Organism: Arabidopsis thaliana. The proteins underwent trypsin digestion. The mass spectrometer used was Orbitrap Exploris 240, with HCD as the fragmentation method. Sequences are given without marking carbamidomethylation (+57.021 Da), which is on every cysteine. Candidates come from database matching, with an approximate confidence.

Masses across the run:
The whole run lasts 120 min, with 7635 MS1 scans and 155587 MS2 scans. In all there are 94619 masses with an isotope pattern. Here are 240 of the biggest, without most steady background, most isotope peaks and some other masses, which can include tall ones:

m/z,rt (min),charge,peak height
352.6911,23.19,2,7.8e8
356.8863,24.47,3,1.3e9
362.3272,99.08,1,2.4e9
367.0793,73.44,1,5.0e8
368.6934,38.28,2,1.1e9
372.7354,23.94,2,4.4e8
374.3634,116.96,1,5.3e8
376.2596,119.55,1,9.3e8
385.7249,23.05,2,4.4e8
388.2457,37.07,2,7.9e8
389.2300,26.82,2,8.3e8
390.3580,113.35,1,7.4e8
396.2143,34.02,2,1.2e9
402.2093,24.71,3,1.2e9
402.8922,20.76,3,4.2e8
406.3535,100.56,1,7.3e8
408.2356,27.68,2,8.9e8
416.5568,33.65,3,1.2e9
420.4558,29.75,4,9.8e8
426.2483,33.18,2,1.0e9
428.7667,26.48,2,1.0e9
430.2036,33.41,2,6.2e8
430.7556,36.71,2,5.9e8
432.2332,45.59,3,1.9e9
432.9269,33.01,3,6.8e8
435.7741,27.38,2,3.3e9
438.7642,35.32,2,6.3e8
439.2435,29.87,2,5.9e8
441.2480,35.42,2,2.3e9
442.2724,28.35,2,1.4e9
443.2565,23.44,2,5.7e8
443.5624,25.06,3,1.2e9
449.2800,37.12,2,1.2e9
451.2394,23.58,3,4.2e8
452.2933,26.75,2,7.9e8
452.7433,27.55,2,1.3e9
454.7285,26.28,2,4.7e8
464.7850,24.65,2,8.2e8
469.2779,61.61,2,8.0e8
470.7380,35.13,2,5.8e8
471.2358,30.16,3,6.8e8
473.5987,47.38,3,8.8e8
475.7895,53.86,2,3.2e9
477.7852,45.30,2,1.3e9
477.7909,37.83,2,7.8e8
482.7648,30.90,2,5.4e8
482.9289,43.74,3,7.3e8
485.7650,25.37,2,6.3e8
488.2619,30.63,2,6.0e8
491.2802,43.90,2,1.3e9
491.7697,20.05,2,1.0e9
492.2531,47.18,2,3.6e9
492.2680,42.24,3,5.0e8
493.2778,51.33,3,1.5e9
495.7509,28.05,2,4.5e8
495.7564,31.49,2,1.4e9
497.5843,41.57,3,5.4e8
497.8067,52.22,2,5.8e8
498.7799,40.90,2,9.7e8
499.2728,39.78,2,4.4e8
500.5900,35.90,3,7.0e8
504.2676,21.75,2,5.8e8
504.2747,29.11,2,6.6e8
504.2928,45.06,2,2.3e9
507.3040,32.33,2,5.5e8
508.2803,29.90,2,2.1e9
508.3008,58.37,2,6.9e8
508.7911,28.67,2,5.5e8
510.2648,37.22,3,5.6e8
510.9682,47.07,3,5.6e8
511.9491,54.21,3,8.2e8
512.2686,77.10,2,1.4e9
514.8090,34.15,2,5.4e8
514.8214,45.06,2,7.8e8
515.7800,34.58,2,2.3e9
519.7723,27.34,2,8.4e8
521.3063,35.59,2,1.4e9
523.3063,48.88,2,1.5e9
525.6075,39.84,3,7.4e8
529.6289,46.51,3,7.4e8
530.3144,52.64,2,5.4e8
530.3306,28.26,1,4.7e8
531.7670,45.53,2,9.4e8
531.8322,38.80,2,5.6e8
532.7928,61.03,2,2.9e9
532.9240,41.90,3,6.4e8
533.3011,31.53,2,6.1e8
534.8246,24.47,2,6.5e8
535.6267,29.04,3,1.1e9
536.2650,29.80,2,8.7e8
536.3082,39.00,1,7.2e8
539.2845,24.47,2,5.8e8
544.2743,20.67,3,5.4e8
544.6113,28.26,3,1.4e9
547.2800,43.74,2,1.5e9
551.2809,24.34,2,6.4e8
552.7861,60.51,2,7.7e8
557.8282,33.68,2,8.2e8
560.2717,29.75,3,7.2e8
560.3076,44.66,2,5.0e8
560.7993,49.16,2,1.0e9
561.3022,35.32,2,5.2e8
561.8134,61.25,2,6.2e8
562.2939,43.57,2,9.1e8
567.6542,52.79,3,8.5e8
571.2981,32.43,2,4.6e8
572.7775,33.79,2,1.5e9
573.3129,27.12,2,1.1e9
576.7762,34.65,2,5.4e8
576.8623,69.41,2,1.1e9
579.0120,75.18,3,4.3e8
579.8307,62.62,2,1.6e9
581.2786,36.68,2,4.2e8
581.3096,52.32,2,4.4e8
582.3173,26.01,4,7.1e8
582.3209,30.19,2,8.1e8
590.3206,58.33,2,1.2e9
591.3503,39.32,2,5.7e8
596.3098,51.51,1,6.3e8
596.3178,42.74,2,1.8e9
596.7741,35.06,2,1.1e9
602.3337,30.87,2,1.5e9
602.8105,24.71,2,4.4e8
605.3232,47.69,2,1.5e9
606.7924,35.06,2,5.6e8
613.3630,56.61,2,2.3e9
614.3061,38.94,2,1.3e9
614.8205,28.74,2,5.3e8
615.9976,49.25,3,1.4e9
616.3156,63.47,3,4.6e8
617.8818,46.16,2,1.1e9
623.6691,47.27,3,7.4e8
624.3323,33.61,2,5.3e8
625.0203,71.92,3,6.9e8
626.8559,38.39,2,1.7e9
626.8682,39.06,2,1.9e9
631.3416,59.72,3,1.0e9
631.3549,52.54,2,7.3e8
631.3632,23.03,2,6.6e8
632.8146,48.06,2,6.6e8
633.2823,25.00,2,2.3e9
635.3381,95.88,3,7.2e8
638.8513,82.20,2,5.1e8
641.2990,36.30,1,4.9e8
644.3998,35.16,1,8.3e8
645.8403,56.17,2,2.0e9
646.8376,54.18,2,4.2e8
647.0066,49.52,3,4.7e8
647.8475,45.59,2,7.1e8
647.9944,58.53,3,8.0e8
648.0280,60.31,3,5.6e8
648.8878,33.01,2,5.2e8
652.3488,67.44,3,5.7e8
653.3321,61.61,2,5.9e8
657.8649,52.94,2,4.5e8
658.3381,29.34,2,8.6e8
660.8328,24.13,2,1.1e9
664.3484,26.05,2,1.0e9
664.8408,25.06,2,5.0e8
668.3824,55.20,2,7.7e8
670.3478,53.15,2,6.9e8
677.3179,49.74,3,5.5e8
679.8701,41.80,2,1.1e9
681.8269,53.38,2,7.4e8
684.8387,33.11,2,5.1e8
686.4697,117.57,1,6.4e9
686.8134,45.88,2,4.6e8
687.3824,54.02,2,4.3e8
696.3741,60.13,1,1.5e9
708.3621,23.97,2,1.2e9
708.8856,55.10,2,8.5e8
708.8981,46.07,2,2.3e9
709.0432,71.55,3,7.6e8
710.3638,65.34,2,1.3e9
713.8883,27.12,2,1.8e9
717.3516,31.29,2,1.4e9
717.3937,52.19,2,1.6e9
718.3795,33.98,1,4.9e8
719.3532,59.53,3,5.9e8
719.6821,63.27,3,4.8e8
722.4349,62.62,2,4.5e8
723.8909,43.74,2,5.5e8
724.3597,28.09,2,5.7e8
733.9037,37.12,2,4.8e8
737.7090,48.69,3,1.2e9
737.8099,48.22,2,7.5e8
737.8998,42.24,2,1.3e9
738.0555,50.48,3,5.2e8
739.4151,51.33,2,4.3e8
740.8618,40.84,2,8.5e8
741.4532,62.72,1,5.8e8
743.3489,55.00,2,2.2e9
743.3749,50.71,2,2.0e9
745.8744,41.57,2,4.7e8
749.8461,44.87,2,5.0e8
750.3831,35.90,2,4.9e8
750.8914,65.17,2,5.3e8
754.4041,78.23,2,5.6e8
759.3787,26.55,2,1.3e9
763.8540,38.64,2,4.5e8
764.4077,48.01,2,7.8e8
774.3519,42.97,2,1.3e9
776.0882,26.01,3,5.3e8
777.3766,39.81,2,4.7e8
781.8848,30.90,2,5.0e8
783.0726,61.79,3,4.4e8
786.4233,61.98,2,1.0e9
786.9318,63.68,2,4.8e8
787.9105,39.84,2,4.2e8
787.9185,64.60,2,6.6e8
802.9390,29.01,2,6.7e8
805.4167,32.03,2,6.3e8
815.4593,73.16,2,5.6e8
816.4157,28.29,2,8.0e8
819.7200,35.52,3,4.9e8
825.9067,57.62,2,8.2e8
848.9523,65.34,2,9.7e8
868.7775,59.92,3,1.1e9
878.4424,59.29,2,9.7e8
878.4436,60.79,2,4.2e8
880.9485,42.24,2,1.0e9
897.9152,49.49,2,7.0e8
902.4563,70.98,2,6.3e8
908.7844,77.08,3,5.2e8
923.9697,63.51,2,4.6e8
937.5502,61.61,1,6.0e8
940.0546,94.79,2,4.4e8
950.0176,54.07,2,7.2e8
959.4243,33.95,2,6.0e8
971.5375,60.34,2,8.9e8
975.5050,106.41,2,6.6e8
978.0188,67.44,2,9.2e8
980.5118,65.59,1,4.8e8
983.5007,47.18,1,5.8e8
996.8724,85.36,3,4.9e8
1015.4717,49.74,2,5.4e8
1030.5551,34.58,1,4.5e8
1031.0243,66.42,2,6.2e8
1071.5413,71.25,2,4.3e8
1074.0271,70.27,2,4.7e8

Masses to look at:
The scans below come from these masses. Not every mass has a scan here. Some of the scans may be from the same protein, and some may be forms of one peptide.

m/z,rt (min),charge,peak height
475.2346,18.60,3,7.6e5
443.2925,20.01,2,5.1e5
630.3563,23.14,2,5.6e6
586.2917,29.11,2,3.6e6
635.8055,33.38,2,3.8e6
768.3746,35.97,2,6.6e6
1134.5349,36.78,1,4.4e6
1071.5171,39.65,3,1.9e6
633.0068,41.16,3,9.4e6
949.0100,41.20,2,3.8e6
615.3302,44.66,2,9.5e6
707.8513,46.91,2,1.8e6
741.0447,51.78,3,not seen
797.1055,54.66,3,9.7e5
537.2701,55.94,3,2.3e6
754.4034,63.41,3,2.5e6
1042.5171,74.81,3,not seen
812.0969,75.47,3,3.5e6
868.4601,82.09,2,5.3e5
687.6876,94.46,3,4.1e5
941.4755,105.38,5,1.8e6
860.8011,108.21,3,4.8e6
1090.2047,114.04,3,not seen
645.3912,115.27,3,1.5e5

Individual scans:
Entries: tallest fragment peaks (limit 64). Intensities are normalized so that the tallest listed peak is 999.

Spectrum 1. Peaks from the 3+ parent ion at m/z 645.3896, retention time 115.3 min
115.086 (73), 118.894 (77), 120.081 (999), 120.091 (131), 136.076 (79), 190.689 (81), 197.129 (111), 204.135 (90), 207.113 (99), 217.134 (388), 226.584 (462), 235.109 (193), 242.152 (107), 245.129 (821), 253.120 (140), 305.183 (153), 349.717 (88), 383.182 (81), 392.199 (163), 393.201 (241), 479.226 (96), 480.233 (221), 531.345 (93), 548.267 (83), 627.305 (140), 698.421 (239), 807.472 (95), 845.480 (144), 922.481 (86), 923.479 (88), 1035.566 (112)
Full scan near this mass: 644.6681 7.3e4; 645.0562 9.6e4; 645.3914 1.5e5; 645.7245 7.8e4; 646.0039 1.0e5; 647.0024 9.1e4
Hits:
- AAVIGFLLLLDFELLTGK with an M+1 precursor (confidence 0.90)
Peak assignments: {"y2 +GK": 204.135, "y3 +T": 305.183, "y5 +LL": 531.345, "y7 +FE": 807.472, "y8 +D": 922.481, "y9 +L": 1035.566, "b3 +AAV": 242.152, "a2": 115.086, "imm F": 120.081, "y8 13C": 923.479}

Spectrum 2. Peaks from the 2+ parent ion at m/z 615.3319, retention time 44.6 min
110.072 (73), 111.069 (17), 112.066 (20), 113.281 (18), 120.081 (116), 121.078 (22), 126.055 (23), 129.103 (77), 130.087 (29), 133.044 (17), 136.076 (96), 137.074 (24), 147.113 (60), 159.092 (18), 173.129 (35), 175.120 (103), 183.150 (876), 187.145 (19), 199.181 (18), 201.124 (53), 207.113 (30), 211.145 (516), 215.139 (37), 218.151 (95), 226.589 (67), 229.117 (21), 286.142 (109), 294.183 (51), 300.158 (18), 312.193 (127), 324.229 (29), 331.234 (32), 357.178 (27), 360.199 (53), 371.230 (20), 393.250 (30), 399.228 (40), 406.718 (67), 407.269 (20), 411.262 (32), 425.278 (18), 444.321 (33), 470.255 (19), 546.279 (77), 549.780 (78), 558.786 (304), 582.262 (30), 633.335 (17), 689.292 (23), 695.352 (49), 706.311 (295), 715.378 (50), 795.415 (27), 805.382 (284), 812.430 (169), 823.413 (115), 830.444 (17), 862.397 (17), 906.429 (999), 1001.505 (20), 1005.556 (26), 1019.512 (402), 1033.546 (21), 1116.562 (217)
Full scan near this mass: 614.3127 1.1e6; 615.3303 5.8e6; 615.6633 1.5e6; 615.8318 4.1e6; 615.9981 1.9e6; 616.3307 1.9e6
Hits:
- IPITVCWGQR (confidence 0.99)
Peak assignments: {"y1 +R": 175.120, "y3 +GQ": 360.199, "y4 +W": 546.279, "y5 +C": 706.311, "y6 +V": 805.382, "y7 +T": 906.429, "y8 +I": 1019.512, "y9 +P": 1116.562, "y9++": 558.786, "b2 +IP": 211.145, "b3 +I": 324.229, "b4 +T": 425.278, "y8-H2O": 1001.505, "y9-H2O++": 549.780, "b4-H2O": 407.269, "a2": 183.150, "internal TV-CO": 173.129, "internal IT-CO": 187.145, "internal TV": 201.124, "internal IT": 215.139, "internal PIT-H2O": 294.183, "internal PIT": 312.193, "internal PITV": 411.262, "imm C(cam)": 133.044, "imm W": 159.092}
Looks chimeric with: DRFYLQPLPPTEAAAR (3+), giving b5 695.352, y7 715.378, y8 812.430, b6 823.413, b8 1033.546

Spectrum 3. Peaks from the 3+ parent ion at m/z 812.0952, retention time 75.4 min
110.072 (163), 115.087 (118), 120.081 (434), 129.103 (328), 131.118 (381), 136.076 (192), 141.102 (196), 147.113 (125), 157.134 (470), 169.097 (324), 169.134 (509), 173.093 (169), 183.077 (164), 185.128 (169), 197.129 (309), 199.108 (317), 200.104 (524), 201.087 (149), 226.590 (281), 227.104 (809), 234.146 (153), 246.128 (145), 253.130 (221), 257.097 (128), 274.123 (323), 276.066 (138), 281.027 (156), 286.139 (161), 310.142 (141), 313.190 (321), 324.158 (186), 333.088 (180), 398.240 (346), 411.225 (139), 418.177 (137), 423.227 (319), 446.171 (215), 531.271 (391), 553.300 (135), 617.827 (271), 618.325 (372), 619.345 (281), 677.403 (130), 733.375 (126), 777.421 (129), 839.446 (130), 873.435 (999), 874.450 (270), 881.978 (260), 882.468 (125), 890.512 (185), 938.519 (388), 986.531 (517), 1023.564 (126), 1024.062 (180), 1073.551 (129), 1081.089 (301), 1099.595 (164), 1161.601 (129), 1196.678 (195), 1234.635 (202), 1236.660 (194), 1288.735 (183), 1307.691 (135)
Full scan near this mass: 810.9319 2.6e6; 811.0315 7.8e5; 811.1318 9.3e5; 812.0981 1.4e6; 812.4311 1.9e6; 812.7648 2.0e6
Hits:
- ICDGILNVLEAHLIPSASPAESK (confidence 0.99)
Peak assignments: {"y1 +K": 147.113, "y2 +S": 234.146, "y5 +PAE": 531.271, "y9": 873.435, "y10 +I": 986.531, "y11 +L": 1099.595, "y12 +H": 1236.660, "y13 +A": 1307.691, "y17++": 881.978, "y18++ +L": 938.519, "y20++ +GI": 1023.564, "y21++ +D": 1081.089, "b2 +IC": 274.123, "b4 +DG": 446.171, "y1-H2O": 129.103, "y3-H2O++": 173.093, "a2": 246.128, "a4": 418.177, "internal DGI": 286.139, "internal CDG": 333.088, "internal GILN": 398.240, "imm H": 110.072, "y20++ 13C": 1024.062}

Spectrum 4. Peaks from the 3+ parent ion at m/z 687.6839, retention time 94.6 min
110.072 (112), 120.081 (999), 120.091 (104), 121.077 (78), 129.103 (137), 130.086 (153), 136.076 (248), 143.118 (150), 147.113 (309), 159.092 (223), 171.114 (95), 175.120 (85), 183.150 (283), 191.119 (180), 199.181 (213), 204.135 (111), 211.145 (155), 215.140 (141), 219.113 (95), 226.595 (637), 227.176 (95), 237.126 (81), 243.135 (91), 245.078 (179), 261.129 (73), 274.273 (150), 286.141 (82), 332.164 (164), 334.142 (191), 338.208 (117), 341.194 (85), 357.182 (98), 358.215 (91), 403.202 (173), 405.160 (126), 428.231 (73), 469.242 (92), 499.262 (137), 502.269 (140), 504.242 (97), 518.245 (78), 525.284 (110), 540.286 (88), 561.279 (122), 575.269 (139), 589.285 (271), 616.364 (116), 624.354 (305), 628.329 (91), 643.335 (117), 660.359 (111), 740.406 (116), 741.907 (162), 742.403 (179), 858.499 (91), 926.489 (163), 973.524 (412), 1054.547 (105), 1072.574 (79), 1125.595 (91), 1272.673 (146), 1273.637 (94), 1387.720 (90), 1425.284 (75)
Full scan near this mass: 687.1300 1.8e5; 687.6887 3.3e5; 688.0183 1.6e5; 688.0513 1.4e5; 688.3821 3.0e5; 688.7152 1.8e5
Hits:
- FADVAGIDEAVDELQELVK (confidence 0.99)
Peak assignments: {"y1 +K": 147.113, "y5": 616.364, "y7 +EL": 858.499, "y8 +D": 973.524, "y9 +V": 1072.574, "y11 +EA": 1272.673, "y12 +D": 1387.720, "b2 +FA": 219.113, "b3 +D": 334.142, "b5 +VA": 504.242, "y1-H2O": 129.103, "y1-NH3": 130.086, "y10-H2O": 1125.595, "y11-NH3++": 628.329, "a2": 191.119, "internal ADV": 286.141, "imm F": 120.081}

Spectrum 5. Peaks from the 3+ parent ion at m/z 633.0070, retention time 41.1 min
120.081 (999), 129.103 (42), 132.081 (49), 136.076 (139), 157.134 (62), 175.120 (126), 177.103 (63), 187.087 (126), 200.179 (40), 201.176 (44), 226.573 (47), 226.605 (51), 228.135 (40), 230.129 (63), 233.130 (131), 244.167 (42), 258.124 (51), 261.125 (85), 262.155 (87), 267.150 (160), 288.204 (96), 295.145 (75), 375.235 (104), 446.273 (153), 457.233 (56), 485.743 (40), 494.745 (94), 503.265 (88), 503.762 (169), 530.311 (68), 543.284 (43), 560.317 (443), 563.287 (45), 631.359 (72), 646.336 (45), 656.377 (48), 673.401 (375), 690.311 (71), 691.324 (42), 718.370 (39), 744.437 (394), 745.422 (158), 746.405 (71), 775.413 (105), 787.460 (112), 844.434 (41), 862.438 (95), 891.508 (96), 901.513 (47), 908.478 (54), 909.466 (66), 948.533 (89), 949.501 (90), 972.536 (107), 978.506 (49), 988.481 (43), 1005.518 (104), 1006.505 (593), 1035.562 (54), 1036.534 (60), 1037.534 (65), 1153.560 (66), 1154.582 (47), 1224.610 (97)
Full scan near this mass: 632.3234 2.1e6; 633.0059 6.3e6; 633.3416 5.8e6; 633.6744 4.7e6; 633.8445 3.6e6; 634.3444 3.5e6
Hits:
- RPYLTSGSSGFALNAISR (confidence 0.99)
Peak assignments: {"y1 +R": 175.120, "y2 +S": 262.155, "y3 +I": 375.235, "y4 +A": 446.273, "y5 +N": 560.317, "y6 +L": 673.401, "y7 +A": 744.437, "y8 +F": 891.508, "y9 +G": 948.533, "y10 +S": 1035.562, "b4": 530.311, "b5 +T": 631.359, "b7 +SG": 775.413, "b8 +S": 862.438, "b10 +SG": 1006.505, "b11 +F": 1153.560, "b12 +A": 1224.610, "y5-NH3": 543.284, "y6-NH3": 656.377, "b8-H2O": 844.434, "b10-H2O": 988.481, "b10-H2O++": 494.745, "a10": 978.506, "internal LN": 228.135, "internal PY-CO": 233.130, "internal PY": 261.125, "imm F": 120.081, "imm Y": 136.076}

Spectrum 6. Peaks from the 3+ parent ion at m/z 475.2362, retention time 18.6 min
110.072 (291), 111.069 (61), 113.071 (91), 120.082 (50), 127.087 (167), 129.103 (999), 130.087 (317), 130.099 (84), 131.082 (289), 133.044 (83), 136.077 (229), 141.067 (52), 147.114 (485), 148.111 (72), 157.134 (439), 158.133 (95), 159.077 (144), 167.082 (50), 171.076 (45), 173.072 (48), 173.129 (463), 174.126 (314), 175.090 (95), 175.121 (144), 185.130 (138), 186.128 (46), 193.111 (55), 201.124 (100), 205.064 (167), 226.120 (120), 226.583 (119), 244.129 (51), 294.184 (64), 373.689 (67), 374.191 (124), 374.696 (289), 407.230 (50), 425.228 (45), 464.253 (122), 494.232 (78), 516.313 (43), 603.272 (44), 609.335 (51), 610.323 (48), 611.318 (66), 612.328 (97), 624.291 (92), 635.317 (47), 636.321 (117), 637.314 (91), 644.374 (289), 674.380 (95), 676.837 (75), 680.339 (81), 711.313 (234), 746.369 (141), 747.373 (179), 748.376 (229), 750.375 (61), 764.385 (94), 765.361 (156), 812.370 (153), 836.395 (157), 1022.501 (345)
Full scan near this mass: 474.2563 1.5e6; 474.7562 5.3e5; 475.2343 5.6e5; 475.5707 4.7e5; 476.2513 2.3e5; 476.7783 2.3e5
Hits:
- ASDKPLTSCGPYK (confidence 0.99)
Peak assignments: {"y1 +K": 147.114, "y3 +PY": 407.230, "y4 +G": 464.253, "y5 +C": 624.291, "y6 +S": 711.313, "y7 +T": 812.370, "y9 +PL": 1022.501, "y12++ +SDK": 676.837, "b2 +AS": 159.077, "b6": 612.328, "y1-H2O": 129.103, "y1-NH3": 130.087, "b2-H2O": 141.067, "a2": 131.082, "imm C(cam)": 133.044, "imm Y": 136.077}

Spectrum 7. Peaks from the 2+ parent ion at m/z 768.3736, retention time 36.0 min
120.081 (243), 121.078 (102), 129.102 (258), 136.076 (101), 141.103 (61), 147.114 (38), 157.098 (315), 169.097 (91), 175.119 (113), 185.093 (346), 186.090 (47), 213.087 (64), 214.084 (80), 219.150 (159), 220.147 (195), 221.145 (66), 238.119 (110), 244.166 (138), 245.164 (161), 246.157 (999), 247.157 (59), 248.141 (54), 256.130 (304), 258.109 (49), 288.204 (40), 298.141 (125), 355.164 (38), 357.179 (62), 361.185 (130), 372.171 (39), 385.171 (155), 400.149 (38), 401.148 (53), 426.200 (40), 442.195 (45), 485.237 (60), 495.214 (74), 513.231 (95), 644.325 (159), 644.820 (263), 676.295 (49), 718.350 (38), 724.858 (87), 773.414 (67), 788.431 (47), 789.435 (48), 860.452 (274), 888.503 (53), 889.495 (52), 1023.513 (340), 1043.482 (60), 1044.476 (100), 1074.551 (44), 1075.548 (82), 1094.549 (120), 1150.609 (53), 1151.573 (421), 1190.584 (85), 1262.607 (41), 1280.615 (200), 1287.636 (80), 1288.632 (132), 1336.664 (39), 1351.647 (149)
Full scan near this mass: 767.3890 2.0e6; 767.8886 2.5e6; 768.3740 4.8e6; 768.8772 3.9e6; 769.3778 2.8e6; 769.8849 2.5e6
Hits:
- SPAEGAYSEGLLN[Deamidated]AR (confidence 0.99)
Peak assignments: {"y1 +R": 175.119, "y2 +A": 246.157, "y3 +N[Deamidated]": 361.185, "y7": 773.414, "y8 +S": 860.452, "y9 +Y": 1023.513, "y10 +A": 1094.549, "y11 +G": 1151.573, "y12 +E": 1280.615, "y13 +A": 1351.647, "y14++ +P": 724.858, "b2 +SP": 185.093, "b3 +A": 256.130, "b4 +E": 385.171, "b5 +G": 442.195, "b6 +A": 513.231, "b7 +Y": 676.295, "y12-H2O": 1262.607, "b3-H2O": 238.119, "a2": 157.098, "a4": 357.179, "a6": 485.237, "internal PA-CO": 141.103, "internal PA": 169.097, "internal AEG": 258.109, "internal PAE": 298.141, "internal PAEG": 355.164, "internal PAEGA": 426.200, "imm Y": 136.076}

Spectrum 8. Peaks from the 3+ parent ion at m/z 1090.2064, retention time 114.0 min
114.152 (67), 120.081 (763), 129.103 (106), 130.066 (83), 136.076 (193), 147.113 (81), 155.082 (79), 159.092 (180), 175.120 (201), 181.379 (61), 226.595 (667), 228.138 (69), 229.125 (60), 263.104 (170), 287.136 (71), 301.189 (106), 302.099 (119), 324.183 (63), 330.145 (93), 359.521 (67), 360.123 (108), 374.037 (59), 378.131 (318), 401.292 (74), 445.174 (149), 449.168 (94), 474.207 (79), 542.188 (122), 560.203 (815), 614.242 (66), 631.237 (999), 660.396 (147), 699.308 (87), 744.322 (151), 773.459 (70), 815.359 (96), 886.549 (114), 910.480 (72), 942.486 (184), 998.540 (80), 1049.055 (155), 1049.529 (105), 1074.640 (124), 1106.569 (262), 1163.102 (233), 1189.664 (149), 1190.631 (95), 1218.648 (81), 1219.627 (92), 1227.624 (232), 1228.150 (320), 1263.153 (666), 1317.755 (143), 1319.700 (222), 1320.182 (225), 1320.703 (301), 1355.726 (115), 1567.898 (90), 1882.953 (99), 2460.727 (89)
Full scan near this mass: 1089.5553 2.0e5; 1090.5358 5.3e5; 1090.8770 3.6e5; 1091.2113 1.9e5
Hits:
- [Gln->pyro-Glu]-QAFDDAIAELDTLGEESYKDSTLIMQLLR (confidence 0.99)
Peak assignments: {"y1 +R": 175.120, "y3 +LL": 401.292, "y5 +MQ": 660.396, "y6 +I": 773.459, "y7 +L": 886.549, "y9 +ST": 1074.640, "y10 +D": 1189.664, "y11 +K": 1317.755, "y16": 1882.953, "y17++ +L": 998.540, "y18++ +T": 1049.055, "y19++ +D": 1106.569, "y20++ +L": 1163.102, "y21++ +E": 1227.624, "y22++ +A": 1263.153, "y23++ +I": 1319.700, "b3 +[Gln->pyro-Glu]-QAF": 330.145, "b4 +D": 445.174, "b5 +D": 560.203, "b6 +A": 631.237, "b7 +I": 744.322, "b8 +A": 815.359, "b5-H2O": 542.188, "a2": 155.082, "internal FD": 263.104, "internal DDA": 302.099, "internal FDD": 378.131, "internal AFDD": 449.168, "imm F": 120.081, "imm Y": 136.076}

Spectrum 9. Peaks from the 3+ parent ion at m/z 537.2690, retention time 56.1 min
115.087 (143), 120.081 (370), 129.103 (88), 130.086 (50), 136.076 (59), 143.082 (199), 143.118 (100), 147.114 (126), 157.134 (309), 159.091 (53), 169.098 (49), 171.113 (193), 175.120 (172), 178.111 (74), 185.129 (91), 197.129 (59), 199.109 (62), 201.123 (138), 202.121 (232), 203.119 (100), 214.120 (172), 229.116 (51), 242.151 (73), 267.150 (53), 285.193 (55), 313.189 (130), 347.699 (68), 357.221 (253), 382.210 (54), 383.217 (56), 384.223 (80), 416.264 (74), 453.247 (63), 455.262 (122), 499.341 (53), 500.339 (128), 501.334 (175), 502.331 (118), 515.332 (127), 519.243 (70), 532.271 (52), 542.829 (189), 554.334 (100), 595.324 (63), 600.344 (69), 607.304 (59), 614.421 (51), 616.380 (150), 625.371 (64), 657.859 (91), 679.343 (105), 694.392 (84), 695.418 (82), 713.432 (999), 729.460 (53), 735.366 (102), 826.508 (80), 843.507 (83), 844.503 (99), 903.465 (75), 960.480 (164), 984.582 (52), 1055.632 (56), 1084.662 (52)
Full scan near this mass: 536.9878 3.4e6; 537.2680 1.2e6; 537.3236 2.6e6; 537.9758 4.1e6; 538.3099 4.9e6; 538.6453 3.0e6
Hits:
- DPIFGLTMGASSQASK (confidence 0.60)
Peak assignments: {"y1 +K": 147.114, "y6": 607.304, "y8 +GA": 735.366, "y1-H2O": 129.103, "y1-NH3": 130.086, "imm F": 120.081}
Looks chimeric with: AAAVAAVASAIPTVAAVR (3+), giving b2 143.082, y1 175.120, b3 214.120, b4 313.189, b5 384.223, y4 416.264, b6 455.262, y5 515.332, b7 554.334, y6 616.380, b8 625.371, y7 713.432, y10 984.582

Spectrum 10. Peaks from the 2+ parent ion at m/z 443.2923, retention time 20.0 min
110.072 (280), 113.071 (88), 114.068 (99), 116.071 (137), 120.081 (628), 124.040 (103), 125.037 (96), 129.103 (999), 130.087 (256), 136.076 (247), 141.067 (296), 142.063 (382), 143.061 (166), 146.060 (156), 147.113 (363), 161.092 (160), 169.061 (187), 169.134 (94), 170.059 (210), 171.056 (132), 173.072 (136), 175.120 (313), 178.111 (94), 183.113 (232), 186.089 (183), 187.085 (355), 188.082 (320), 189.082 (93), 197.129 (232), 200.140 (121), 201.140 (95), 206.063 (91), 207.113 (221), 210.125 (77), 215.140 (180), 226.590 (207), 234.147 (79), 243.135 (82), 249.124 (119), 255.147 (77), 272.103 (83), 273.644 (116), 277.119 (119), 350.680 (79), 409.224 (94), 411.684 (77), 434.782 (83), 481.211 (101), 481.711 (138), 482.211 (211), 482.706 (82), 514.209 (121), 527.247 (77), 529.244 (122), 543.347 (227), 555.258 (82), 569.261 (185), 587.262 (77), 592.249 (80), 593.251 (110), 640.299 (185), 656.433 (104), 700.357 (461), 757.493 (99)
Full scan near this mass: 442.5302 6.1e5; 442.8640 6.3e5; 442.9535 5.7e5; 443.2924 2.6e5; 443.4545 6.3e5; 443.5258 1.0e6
Hits:
- KTLPVLSK (confidence 0.45)
- KTIPVLSK (confidence 0.45)
The sequence fits with Ile and with Leu.
Peak assignments (top candidate): {"y1 +K": 147.113, "y2 +S": 234.147, "y5 +PVL": 543.347, "y6 +L": 656.433, "y7 +T": 757.493, "y1-H2O": 129.103, "y1-NH3": 130.087, "y4-NH3++": 215.140, "prec-NH3++": 434.782}

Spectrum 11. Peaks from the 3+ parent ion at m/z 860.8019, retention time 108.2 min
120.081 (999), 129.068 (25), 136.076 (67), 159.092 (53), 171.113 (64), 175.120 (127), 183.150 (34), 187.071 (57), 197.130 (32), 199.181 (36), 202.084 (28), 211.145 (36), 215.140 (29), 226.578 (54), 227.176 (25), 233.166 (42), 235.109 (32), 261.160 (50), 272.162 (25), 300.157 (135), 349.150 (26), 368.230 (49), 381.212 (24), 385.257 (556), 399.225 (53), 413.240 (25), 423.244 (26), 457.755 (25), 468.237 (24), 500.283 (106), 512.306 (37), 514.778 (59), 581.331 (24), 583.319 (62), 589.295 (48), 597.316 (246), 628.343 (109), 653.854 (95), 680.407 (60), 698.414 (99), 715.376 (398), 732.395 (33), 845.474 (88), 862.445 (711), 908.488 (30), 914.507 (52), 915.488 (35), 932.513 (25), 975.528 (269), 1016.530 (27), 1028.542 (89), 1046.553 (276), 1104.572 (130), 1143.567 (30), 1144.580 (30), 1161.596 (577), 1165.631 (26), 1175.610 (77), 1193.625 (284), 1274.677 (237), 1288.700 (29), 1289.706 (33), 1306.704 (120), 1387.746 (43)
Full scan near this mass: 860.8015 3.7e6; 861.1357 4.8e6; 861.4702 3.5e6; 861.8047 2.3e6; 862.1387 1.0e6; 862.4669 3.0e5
Hits:
- LPSTLSVFSNFLLGEIFSQDPLR (confidence 0.99)
Peak assignments: {"y1 +R": 175.120, "y3 +PL": 385.257, "y4 +D": 500.283, "y5 +Q": 628.343, "y6 +S": 715.376, "y7 +F": 862.445, "y8 +I": 975.528, "y9 +E": 1104.572, "y10 +G": 1161.596, "y11 +L": 1274.677, "b2 +LP": 211.145, "b4 +ST": 399.225, "b5 +L": 512.306, "b7 +SV": 698.414, "b8 +F": 845.474, "b9 +S": 932.513, "b10 +N": 1046.553, "b11 +F": 1193.625, "b12 +L": 1306.704, "y3-NH3": 368.230, "b4-H2O": 381.212, "b6-H2O": 581.331, "b9-H2O": 914.507, "b10-H2O": 1028.542, "b11-H2O": 1175.610, "b12-H2O": 1288.700, "a2": 183.150, "a11": 1165.631, "internal LG": 171.113, "internal GE": 187.071, "internal TL-H2O": 197.130, "internal LL-CO": 199.181, "internal SN": 202.084, "internal TL": 215.140, "internal LL": 227.176, "internal FL-CO": 233.166, "internal FS": 235.109, "internal FL": 261.160, "internal LGE": 300.157, "internal FSN": 349.150, "internal LLGE": 413.240, "imm F": 120.081, "b12-H2O 13C": 1289.706}

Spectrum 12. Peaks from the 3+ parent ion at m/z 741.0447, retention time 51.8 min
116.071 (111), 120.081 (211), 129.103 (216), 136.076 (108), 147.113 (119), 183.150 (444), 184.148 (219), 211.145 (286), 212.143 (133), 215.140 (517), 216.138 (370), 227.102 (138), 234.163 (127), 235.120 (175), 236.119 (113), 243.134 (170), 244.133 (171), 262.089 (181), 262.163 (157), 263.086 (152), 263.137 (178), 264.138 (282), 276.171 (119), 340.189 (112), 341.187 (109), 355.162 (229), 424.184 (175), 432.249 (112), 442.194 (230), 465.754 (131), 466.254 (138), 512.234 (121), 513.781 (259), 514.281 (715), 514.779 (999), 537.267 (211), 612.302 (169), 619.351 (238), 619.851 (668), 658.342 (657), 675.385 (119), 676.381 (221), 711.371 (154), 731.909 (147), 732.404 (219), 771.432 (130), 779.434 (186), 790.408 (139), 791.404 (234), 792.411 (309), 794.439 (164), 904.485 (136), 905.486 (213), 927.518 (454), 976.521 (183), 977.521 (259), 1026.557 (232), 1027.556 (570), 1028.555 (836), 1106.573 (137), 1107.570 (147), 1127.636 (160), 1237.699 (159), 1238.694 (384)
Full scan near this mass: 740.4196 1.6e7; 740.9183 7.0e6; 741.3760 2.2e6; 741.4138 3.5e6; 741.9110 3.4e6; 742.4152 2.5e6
Hits: no reliable match

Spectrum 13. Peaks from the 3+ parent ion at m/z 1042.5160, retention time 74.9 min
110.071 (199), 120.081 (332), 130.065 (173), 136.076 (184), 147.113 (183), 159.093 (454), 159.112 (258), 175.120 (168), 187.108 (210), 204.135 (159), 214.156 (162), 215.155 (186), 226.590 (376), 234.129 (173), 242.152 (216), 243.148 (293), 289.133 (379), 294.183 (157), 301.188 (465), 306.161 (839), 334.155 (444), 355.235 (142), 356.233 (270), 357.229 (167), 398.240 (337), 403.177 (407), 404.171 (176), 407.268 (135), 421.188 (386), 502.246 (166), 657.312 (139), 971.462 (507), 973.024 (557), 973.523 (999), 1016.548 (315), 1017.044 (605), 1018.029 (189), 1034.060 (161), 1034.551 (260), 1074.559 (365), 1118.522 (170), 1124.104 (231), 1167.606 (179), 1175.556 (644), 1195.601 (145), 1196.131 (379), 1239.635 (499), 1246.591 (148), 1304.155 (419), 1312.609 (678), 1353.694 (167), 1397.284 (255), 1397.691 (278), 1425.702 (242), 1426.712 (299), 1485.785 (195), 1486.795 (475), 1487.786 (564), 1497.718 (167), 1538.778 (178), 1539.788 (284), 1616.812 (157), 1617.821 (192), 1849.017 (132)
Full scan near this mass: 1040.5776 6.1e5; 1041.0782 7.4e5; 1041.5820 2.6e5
Hits:
- WFSVESGSVDSPPVILIHGFPSQAYSYR (confidence 0.90)
Peak assignments: {"y1 +R": 175.120, "y8": 971.462, "y9 +F": 1118.522, "y10 +G": 1175.556, "y11 +H": 1312.609, "y12 +I": 1425.702, "y13 +L": 1538.778, "y17++": 973.024, "y18++ +S": 1016.548, "y22++": 1195.601, "b2 +WF": 334.155, "b3 +S": 421.188, "b3-H2O": 403.177, "b4-H2O": 502.246, "a2": 306.161, "internal PPV": 294.183, "internal PPVI": 407.268, "imm H": 110.071, "imm F": 120.081, "imm Y": 136.076, "imm W": 159.093, "y17++ 13C": 973.523, "y18++ 13C": 1017.044, "y12 13C": 1426.712, "y13 13C": 1539.788}

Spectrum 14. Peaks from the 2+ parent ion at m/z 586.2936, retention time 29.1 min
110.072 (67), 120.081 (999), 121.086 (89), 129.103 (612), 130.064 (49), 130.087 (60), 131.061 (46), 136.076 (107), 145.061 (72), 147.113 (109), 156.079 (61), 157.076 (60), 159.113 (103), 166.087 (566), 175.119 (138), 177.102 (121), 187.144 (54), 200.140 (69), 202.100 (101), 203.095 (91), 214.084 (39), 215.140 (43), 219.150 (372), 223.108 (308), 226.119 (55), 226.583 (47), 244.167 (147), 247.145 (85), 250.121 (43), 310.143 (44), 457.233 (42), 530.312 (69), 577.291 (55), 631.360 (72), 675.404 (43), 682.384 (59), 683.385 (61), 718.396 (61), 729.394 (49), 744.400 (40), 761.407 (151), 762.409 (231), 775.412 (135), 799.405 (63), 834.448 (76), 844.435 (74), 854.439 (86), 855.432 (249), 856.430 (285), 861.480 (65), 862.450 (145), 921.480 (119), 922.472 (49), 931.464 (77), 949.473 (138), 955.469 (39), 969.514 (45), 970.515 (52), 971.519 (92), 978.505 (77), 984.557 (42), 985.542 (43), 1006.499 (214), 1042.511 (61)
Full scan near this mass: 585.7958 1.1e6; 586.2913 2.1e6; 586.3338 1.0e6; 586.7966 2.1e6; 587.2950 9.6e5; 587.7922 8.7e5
Compared with scan 5, the neutral mass is about 725.43 Da lighter. The peaks in common include scan 5's b4, b5, b7, b8 and b10. Shifted by that mass: that scan's y8 to 166.087 (y1 here), y9 to 223.108 (y2 here), y10 to 310.143 (y3 here).
Hits:
- RPYLTSGSSGF (confidence 0.99)
Peak assignments: {"y1 +F": 166.087, "y2 +G": 223.108, "y3 +S": 310.143, "b4": 530.312, "b5 +T": 631.360, "b6 +S": 718.396, "b7 +G": 775.412, "b8 +S": 862.450, "b9 +S": 949.473, "b10 +G": 1006.499, "b8-H2O": 844.435, "b9-H2O": 931.464, "a8": 834.448, "a9": 921.480, "a10": 978.505, "prec-H2O++": 577.291, "imm F": 120.081, "imm Y": 136.076, "imm F 13C": 121.086}

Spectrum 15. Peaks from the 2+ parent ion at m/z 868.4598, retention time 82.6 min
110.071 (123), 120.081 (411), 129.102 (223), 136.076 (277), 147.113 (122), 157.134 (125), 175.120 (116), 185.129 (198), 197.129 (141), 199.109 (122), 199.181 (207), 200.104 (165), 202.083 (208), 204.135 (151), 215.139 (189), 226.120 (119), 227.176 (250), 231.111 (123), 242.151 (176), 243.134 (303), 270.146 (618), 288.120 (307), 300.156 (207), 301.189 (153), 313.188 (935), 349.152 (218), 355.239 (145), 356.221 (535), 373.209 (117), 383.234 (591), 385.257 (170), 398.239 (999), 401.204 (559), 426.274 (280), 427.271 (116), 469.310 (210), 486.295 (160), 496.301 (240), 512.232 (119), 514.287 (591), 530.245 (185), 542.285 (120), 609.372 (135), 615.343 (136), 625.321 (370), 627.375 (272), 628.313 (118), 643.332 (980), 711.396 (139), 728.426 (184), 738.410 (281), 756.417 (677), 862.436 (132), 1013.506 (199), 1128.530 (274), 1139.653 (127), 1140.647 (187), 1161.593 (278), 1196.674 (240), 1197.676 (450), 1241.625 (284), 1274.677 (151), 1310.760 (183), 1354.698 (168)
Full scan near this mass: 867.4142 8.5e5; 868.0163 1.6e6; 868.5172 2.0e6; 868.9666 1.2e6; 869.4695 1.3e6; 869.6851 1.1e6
Compared with scan 11, the neutral mass is about 844.48 Da lighter. The peaks in common include scan 11's y1, y3, y7, y10 and y11. Shifted by that mass: scan 11's b11 to 349.152 (b3 here).
Hits:
- SNFLLGEIFSQDPLR (confidence 0.70)
Peak assignments: {"y1 +R": 175.120, "y3 +PL": 385.257, "y7": 862.436, "y10 +GEI": 1161.593, "y11 +L": 1274.677, "b2 +SN": 202.083, "b3 +F": 349.152, "imm F": 120.081}

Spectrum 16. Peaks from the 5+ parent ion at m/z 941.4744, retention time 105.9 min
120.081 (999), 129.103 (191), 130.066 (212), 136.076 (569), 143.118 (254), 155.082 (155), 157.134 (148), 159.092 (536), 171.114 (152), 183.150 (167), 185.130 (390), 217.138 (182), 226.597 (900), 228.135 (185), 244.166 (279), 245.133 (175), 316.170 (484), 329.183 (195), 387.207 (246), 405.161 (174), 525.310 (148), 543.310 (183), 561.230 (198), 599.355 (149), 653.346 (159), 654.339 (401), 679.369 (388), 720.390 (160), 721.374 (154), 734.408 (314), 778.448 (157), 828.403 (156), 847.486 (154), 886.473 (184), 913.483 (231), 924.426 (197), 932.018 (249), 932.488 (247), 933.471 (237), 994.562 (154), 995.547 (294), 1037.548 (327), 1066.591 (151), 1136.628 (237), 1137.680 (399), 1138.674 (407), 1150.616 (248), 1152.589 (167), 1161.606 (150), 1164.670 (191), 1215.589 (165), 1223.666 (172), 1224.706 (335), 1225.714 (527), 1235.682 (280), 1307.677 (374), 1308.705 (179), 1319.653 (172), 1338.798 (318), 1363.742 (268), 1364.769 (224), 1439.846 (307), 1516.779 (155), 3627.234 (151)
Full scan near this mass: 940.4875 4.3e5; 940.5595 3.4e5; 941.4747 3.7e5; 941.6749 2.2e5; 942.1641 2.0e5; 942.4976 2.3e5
Hits: unknown

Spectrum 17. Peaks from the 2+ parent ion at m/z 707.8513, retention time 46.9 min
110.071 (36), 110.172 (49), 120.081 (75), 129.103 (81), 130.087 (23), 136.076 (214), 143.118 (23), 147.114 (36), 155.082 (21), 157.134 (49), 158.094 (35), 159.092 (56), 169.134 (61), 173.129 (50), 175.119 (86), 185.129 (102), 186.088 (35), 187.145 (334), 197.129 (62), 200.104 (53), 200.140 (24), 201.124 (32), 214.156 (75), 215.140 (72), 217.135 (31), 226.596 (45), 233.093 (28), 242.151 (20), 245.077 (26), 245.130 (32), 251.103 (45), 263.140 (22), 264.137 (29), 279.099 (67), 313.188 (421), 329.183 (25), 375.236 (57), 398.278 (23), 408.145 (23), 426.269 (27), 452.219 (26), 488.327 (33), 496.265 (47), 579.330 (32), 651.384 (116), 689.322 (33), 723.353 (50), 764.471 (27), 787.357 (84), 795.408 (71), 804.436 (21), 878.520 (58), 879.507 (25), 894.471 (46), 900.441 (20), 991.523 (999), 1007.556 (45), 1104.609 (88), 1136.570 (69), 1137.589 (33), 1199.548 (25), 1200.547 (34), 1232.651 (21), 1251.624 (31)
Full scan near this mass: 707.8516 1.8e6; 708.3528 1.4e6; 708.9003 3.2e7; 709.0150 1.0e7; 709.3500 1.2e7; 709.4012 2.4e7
Hits:
- YDEENIYISIR (confidence 0.99)
Peak assignments: {"y1 +R": 175.119, "y3 +SI": 375.236, "y5 +YI": 651.384, "y6 +I": 764.471, "y7 +N": 878.520, "y8 +E": 1007.556, "y10 +DE": 1251.624, "b2 +YD": 279.099, "b3 +E": 408.145, "y1-NH3": 158.094, "a2": 251.103, "imm Y": 136.076}

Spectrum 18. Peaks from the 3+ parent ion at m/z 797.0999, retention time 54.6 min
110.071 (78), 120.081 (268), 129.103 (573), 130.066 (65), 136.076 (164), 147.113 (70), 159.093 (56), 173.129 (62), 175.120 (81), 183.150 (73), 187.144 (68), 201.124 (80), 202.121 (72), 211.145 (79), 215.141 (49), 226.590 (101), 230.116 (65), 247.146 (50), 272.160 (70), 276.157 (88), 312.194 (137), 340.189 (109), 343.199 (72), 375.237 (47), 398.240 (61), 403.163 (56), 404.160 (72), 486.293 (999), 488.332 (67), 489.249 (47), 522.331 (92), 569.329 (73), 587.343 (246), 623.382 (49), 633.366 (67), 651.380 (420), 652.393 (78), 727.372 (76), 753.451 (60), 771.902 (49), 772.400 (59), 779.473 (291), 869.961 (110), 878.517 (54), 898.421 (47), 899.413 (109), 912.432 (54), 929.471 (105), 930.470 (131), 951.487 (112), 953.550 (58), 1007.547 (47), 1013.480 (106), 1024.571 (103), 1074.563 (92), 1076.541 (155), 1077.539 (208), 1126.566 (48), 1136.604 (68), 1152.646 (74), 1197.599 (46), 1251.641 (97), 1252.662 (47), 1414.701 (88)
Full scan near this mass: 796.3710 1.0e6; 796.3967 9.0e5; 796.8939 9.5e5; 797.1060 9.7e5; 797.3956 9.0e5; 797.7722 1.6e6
Compared with scan 17, this peptide measures about 974.59 Da heavier. Recurring here: scan 17's y1, y3, y7, y8 and y10.
Hits:
- KLFVYPVKYDEENIYISIR (confidence 0.99)
Peak assignments: {"y1 +R": 175.120, "y3 +SI": 375.237, "y7": 878.517, "y8 +E": 1007.547, "y9 +E": 1136.604, "y10 +D": 1251.641, "y11 +Y": 1414.701, "y12++ +K": 771.902, "y17++": 1074.563, "b4": 488.332, "b5 +Y": 651.380, "b14++": 869.961, "b15++ +Y": 951.487, "y5-H2O": 633.366, "imm F": 120.081, "imm Y": 136.076, "y12++ 13C": 772.400}

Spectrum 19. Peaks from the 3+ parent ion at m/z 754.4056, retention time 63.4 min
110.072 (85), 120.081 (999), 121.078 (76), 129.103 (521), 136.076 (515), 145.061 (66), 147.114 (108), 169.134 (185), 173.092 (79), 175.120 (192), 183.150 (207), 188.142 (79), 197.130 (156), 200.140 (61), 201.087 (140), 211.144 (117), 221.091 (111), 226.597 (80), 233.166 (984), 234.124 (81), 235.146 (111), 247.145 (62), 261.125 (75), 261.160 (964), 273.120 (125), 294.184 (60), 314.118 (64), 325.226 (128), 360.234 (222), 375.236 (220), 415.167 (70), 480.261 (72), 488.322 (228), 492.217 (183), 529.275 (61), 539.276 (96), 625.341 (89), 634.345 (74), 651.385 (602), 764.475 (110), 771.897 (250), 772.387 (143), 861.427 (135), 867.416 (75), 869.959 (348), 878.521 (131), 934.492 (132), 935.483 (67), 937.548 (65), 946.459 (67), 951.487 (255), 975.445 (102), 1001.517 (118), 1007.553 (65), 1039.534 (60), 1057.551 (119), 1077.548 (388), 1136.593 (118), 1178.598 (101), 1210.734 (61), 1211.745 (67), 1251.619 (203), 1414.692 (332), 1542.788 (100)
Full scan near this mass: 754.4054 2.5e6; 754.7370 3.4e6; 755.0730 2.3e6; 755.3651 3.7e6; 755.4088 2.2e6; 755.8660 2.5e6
Compared with scan 18, the neutral mass is about 128.08 Da lighter. Recurring here: scan 18's y1, y3, y7, y8, y9, y10, y11 and y12++.
Hits:
- LFVYPVKYDEENIYISIR (confidence 0.99)
Peak assignments: {"y1 +R": 175.120, "y3 +SI": 375.236, "y4 +I": 488.322, "y5 +Y": 651.385, "y6 +I": 764.475, "y7 +N": 878.521, "y8 +E": 1007.553, "y9 +E": 1136.593, "y10 +D": 1251.619, "y11 +Y": 1414.692, "y12 +K": 1542.788, "y12++": 771.897, "y14++ +PV": 869.959, "y15++ +Y": 951.487, "b2 +LF": 261.160, "b3 +V": 360.234, "a2": 233.166, "internal PV-CO": 169.134, "internal PV": 197.130, "internal FV": 247.145, "internal YP": 261.125, "internal PVK": 325.226, "imm F": 120.081, "imm Y": 136.076}

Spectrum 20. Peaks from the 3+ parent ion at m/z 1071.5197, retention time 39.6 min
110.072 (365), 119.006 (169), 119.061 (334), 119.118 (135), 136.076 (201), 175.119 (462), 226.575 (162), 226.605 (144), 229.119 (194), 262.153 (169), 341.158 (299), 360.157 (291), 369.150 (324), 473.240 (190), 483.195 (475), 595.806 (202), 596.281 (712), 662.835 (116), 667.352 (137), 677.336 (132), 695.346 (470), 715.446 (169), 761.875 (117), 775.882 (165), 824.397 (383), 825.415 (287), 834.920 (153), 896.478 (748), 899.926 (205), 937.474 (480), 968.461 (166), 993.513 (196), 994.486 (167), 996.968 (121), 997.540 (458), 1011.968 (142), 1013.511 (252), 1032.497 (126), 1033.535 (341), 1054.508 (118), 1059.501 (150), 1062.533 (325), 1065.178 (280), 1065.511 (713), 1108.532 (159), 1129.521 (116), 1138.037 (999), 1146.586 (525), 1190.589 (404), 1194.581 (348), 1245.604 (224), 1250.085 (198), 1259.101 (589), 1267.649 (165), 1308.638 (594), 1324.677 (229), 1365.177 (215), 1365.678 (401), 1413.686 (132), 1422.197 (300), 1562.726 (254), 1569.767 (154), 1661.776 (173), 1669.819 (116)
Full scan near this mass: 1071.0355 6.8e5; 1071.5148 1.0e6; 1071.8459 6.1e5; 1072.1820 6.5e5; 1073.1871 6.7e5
Hits:
- SSGHNLVELPNAGHHVQEDCGEELGGIISR with an M+1 precursor (confidence 0.99)
Peak assignments: {"y1 +R": 175.119, "y2 +S": 262.153, "y7": 715.446, "y11": 1190.589, "y11++": 595.806, "y14 +QED": 1562.726, "y15 +V": 1661.776, "y16++ +H": 899.926, "y17++ +H": 968.461, "y18++ +G": 996.968, "y19++ +A": 1032.497, "y21++ +PN": 1138.037, "y22++ +L": 1194.581, "y23++ +E": 1259.101, "y24++ +V": 1308.638, "y25++ +L": 1365.177, "y26++ +N": 1422.197, "b4": 369.150, "b5 +N": 483.195, "b6 +L": 596.281, "b7 +V": 695.346, "b8 +E": 824.397, "b9 +L": 937.474, "b14": 1413.686, "b15++ +H": 775.882, "b16++ +V": 825.415, "y10-NH3": 1013.511, "y21-NH3++": 1129.521, "y23-H2O++": 1250.085, "b7-H2O": 677.336, "a4": 341.158, "a7": 667.352, "prec-H2O+++": 1065.178, "prec-NH3+++": 1065.511, "internal VE": 229.119, "imm H": 110.072, "y25++ 13C": 1365.678}

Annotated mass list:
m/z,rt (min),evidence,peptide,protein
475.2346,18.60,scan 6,ASDKPLTSCGPYK,AT4g12830/T20K18_180 (Q93ZN4)
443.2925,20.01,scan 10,KTLPVLSK (I or L uncertain),AT4g12830/T20K18_180 (Q93ZN4)
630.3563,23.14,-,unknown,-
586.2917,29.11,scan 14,RPYLTSGSSGF,AT4g12830/T20K18_180 (Q93ZN4)
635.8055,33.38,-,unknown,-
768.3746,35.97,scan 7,SPAEGAYSEGLLN[Deamidated]AR,hypothetical protein (A0A654EN28)
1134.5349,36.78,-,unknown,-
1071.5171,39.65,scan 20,SSGHNLVELPNAGHHVQEDCGEELGGIISR with an M+1 precursor,AT4g12830/T20K18_180 (Q93ZN4)
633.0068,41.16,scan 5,RPYLTSGSSGFALNAISR,AT4g12830/T20K18_180 (Q93ZN4)
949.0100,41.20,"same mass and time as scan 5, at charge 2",RPYLTSGSSGFALNAISR,AT4g12830/T20K18_180 (Q93ZN4)
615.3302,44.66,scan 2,IPITVCWGQR,AT4g12830/T20K18_180 (Q93ZN4)
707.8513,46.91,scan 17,YDEENIYISIR,hypothetical protein (A0A654EN28)
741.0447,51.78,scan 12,unknown,-
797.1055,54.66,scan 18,KLFVYPVKYDEENIYISIR,hypothetical protein (A0A654EN28)
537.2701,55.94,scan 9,DPIFGLTMGASSQASK (uncertain),"AT4g12830/T20K18_180 (Q93ZN4), if the peptide is right"
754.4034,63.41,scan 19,LFVYPVKYDEENIYISIR,hypothetical protein (A0A654EN28)
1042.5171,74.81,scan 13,WFSVESGSVDSPPVILIHGFPSQAYSYR,AT4g12830/T20K18_180 (Q93ZN4)
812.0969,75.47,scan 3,ICDGILNVLEAHLIPSASPAESK,GRF3
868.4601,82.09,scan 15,SNFLLGEIFSQDPLR (uncertain),"AT4g12830/T20K18_180 (Q93ZN4), if the peptide is right"
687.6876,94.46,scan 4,FADVAGIDEAVDELQELVK,FTSHI1
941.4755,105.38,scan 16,unknown,-
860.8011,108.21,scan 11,LPSTLSVFSNFLLGEIFSQDPLR,AT4g12830/T20K18_180 (Q93ZN4)
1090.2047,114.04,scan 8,[Gln->pyro-Glu]-QAFDDAIAELDTLGEESYKDSTLIMQLLR,GRF3
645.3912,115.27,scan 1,AAVIGFLLLLDFELLTGK with an M+1 precursor,hypothetical protein (A0A654EN28)

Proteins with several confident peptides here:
- Scans 1, 7, 17, 18 and 19: 5 peptides of hypothetical protein (AN1_LOCUS6189, A0A654EN28). These scans cover residues 121-135, 177-195 and 250-267 of its 287 residues.
- Scans 2, 5, 6, 10, 11, 13, 14 and 20: 8 peptides of AT4g12830/T20K18_180 (At4g12830, Q93ZN4). These scans cover residues 123-158, 245-280, 291-308, 332-341 and 356-385 of its 393 residues. Scans 9 and 15 may belong here too.
- Scans 3 and 8: 2 peptides of 14-3-3-like protein GF14 psi (GRF3, P42644). These scans cover residues 98-120 and 199-227 of its 255 residues.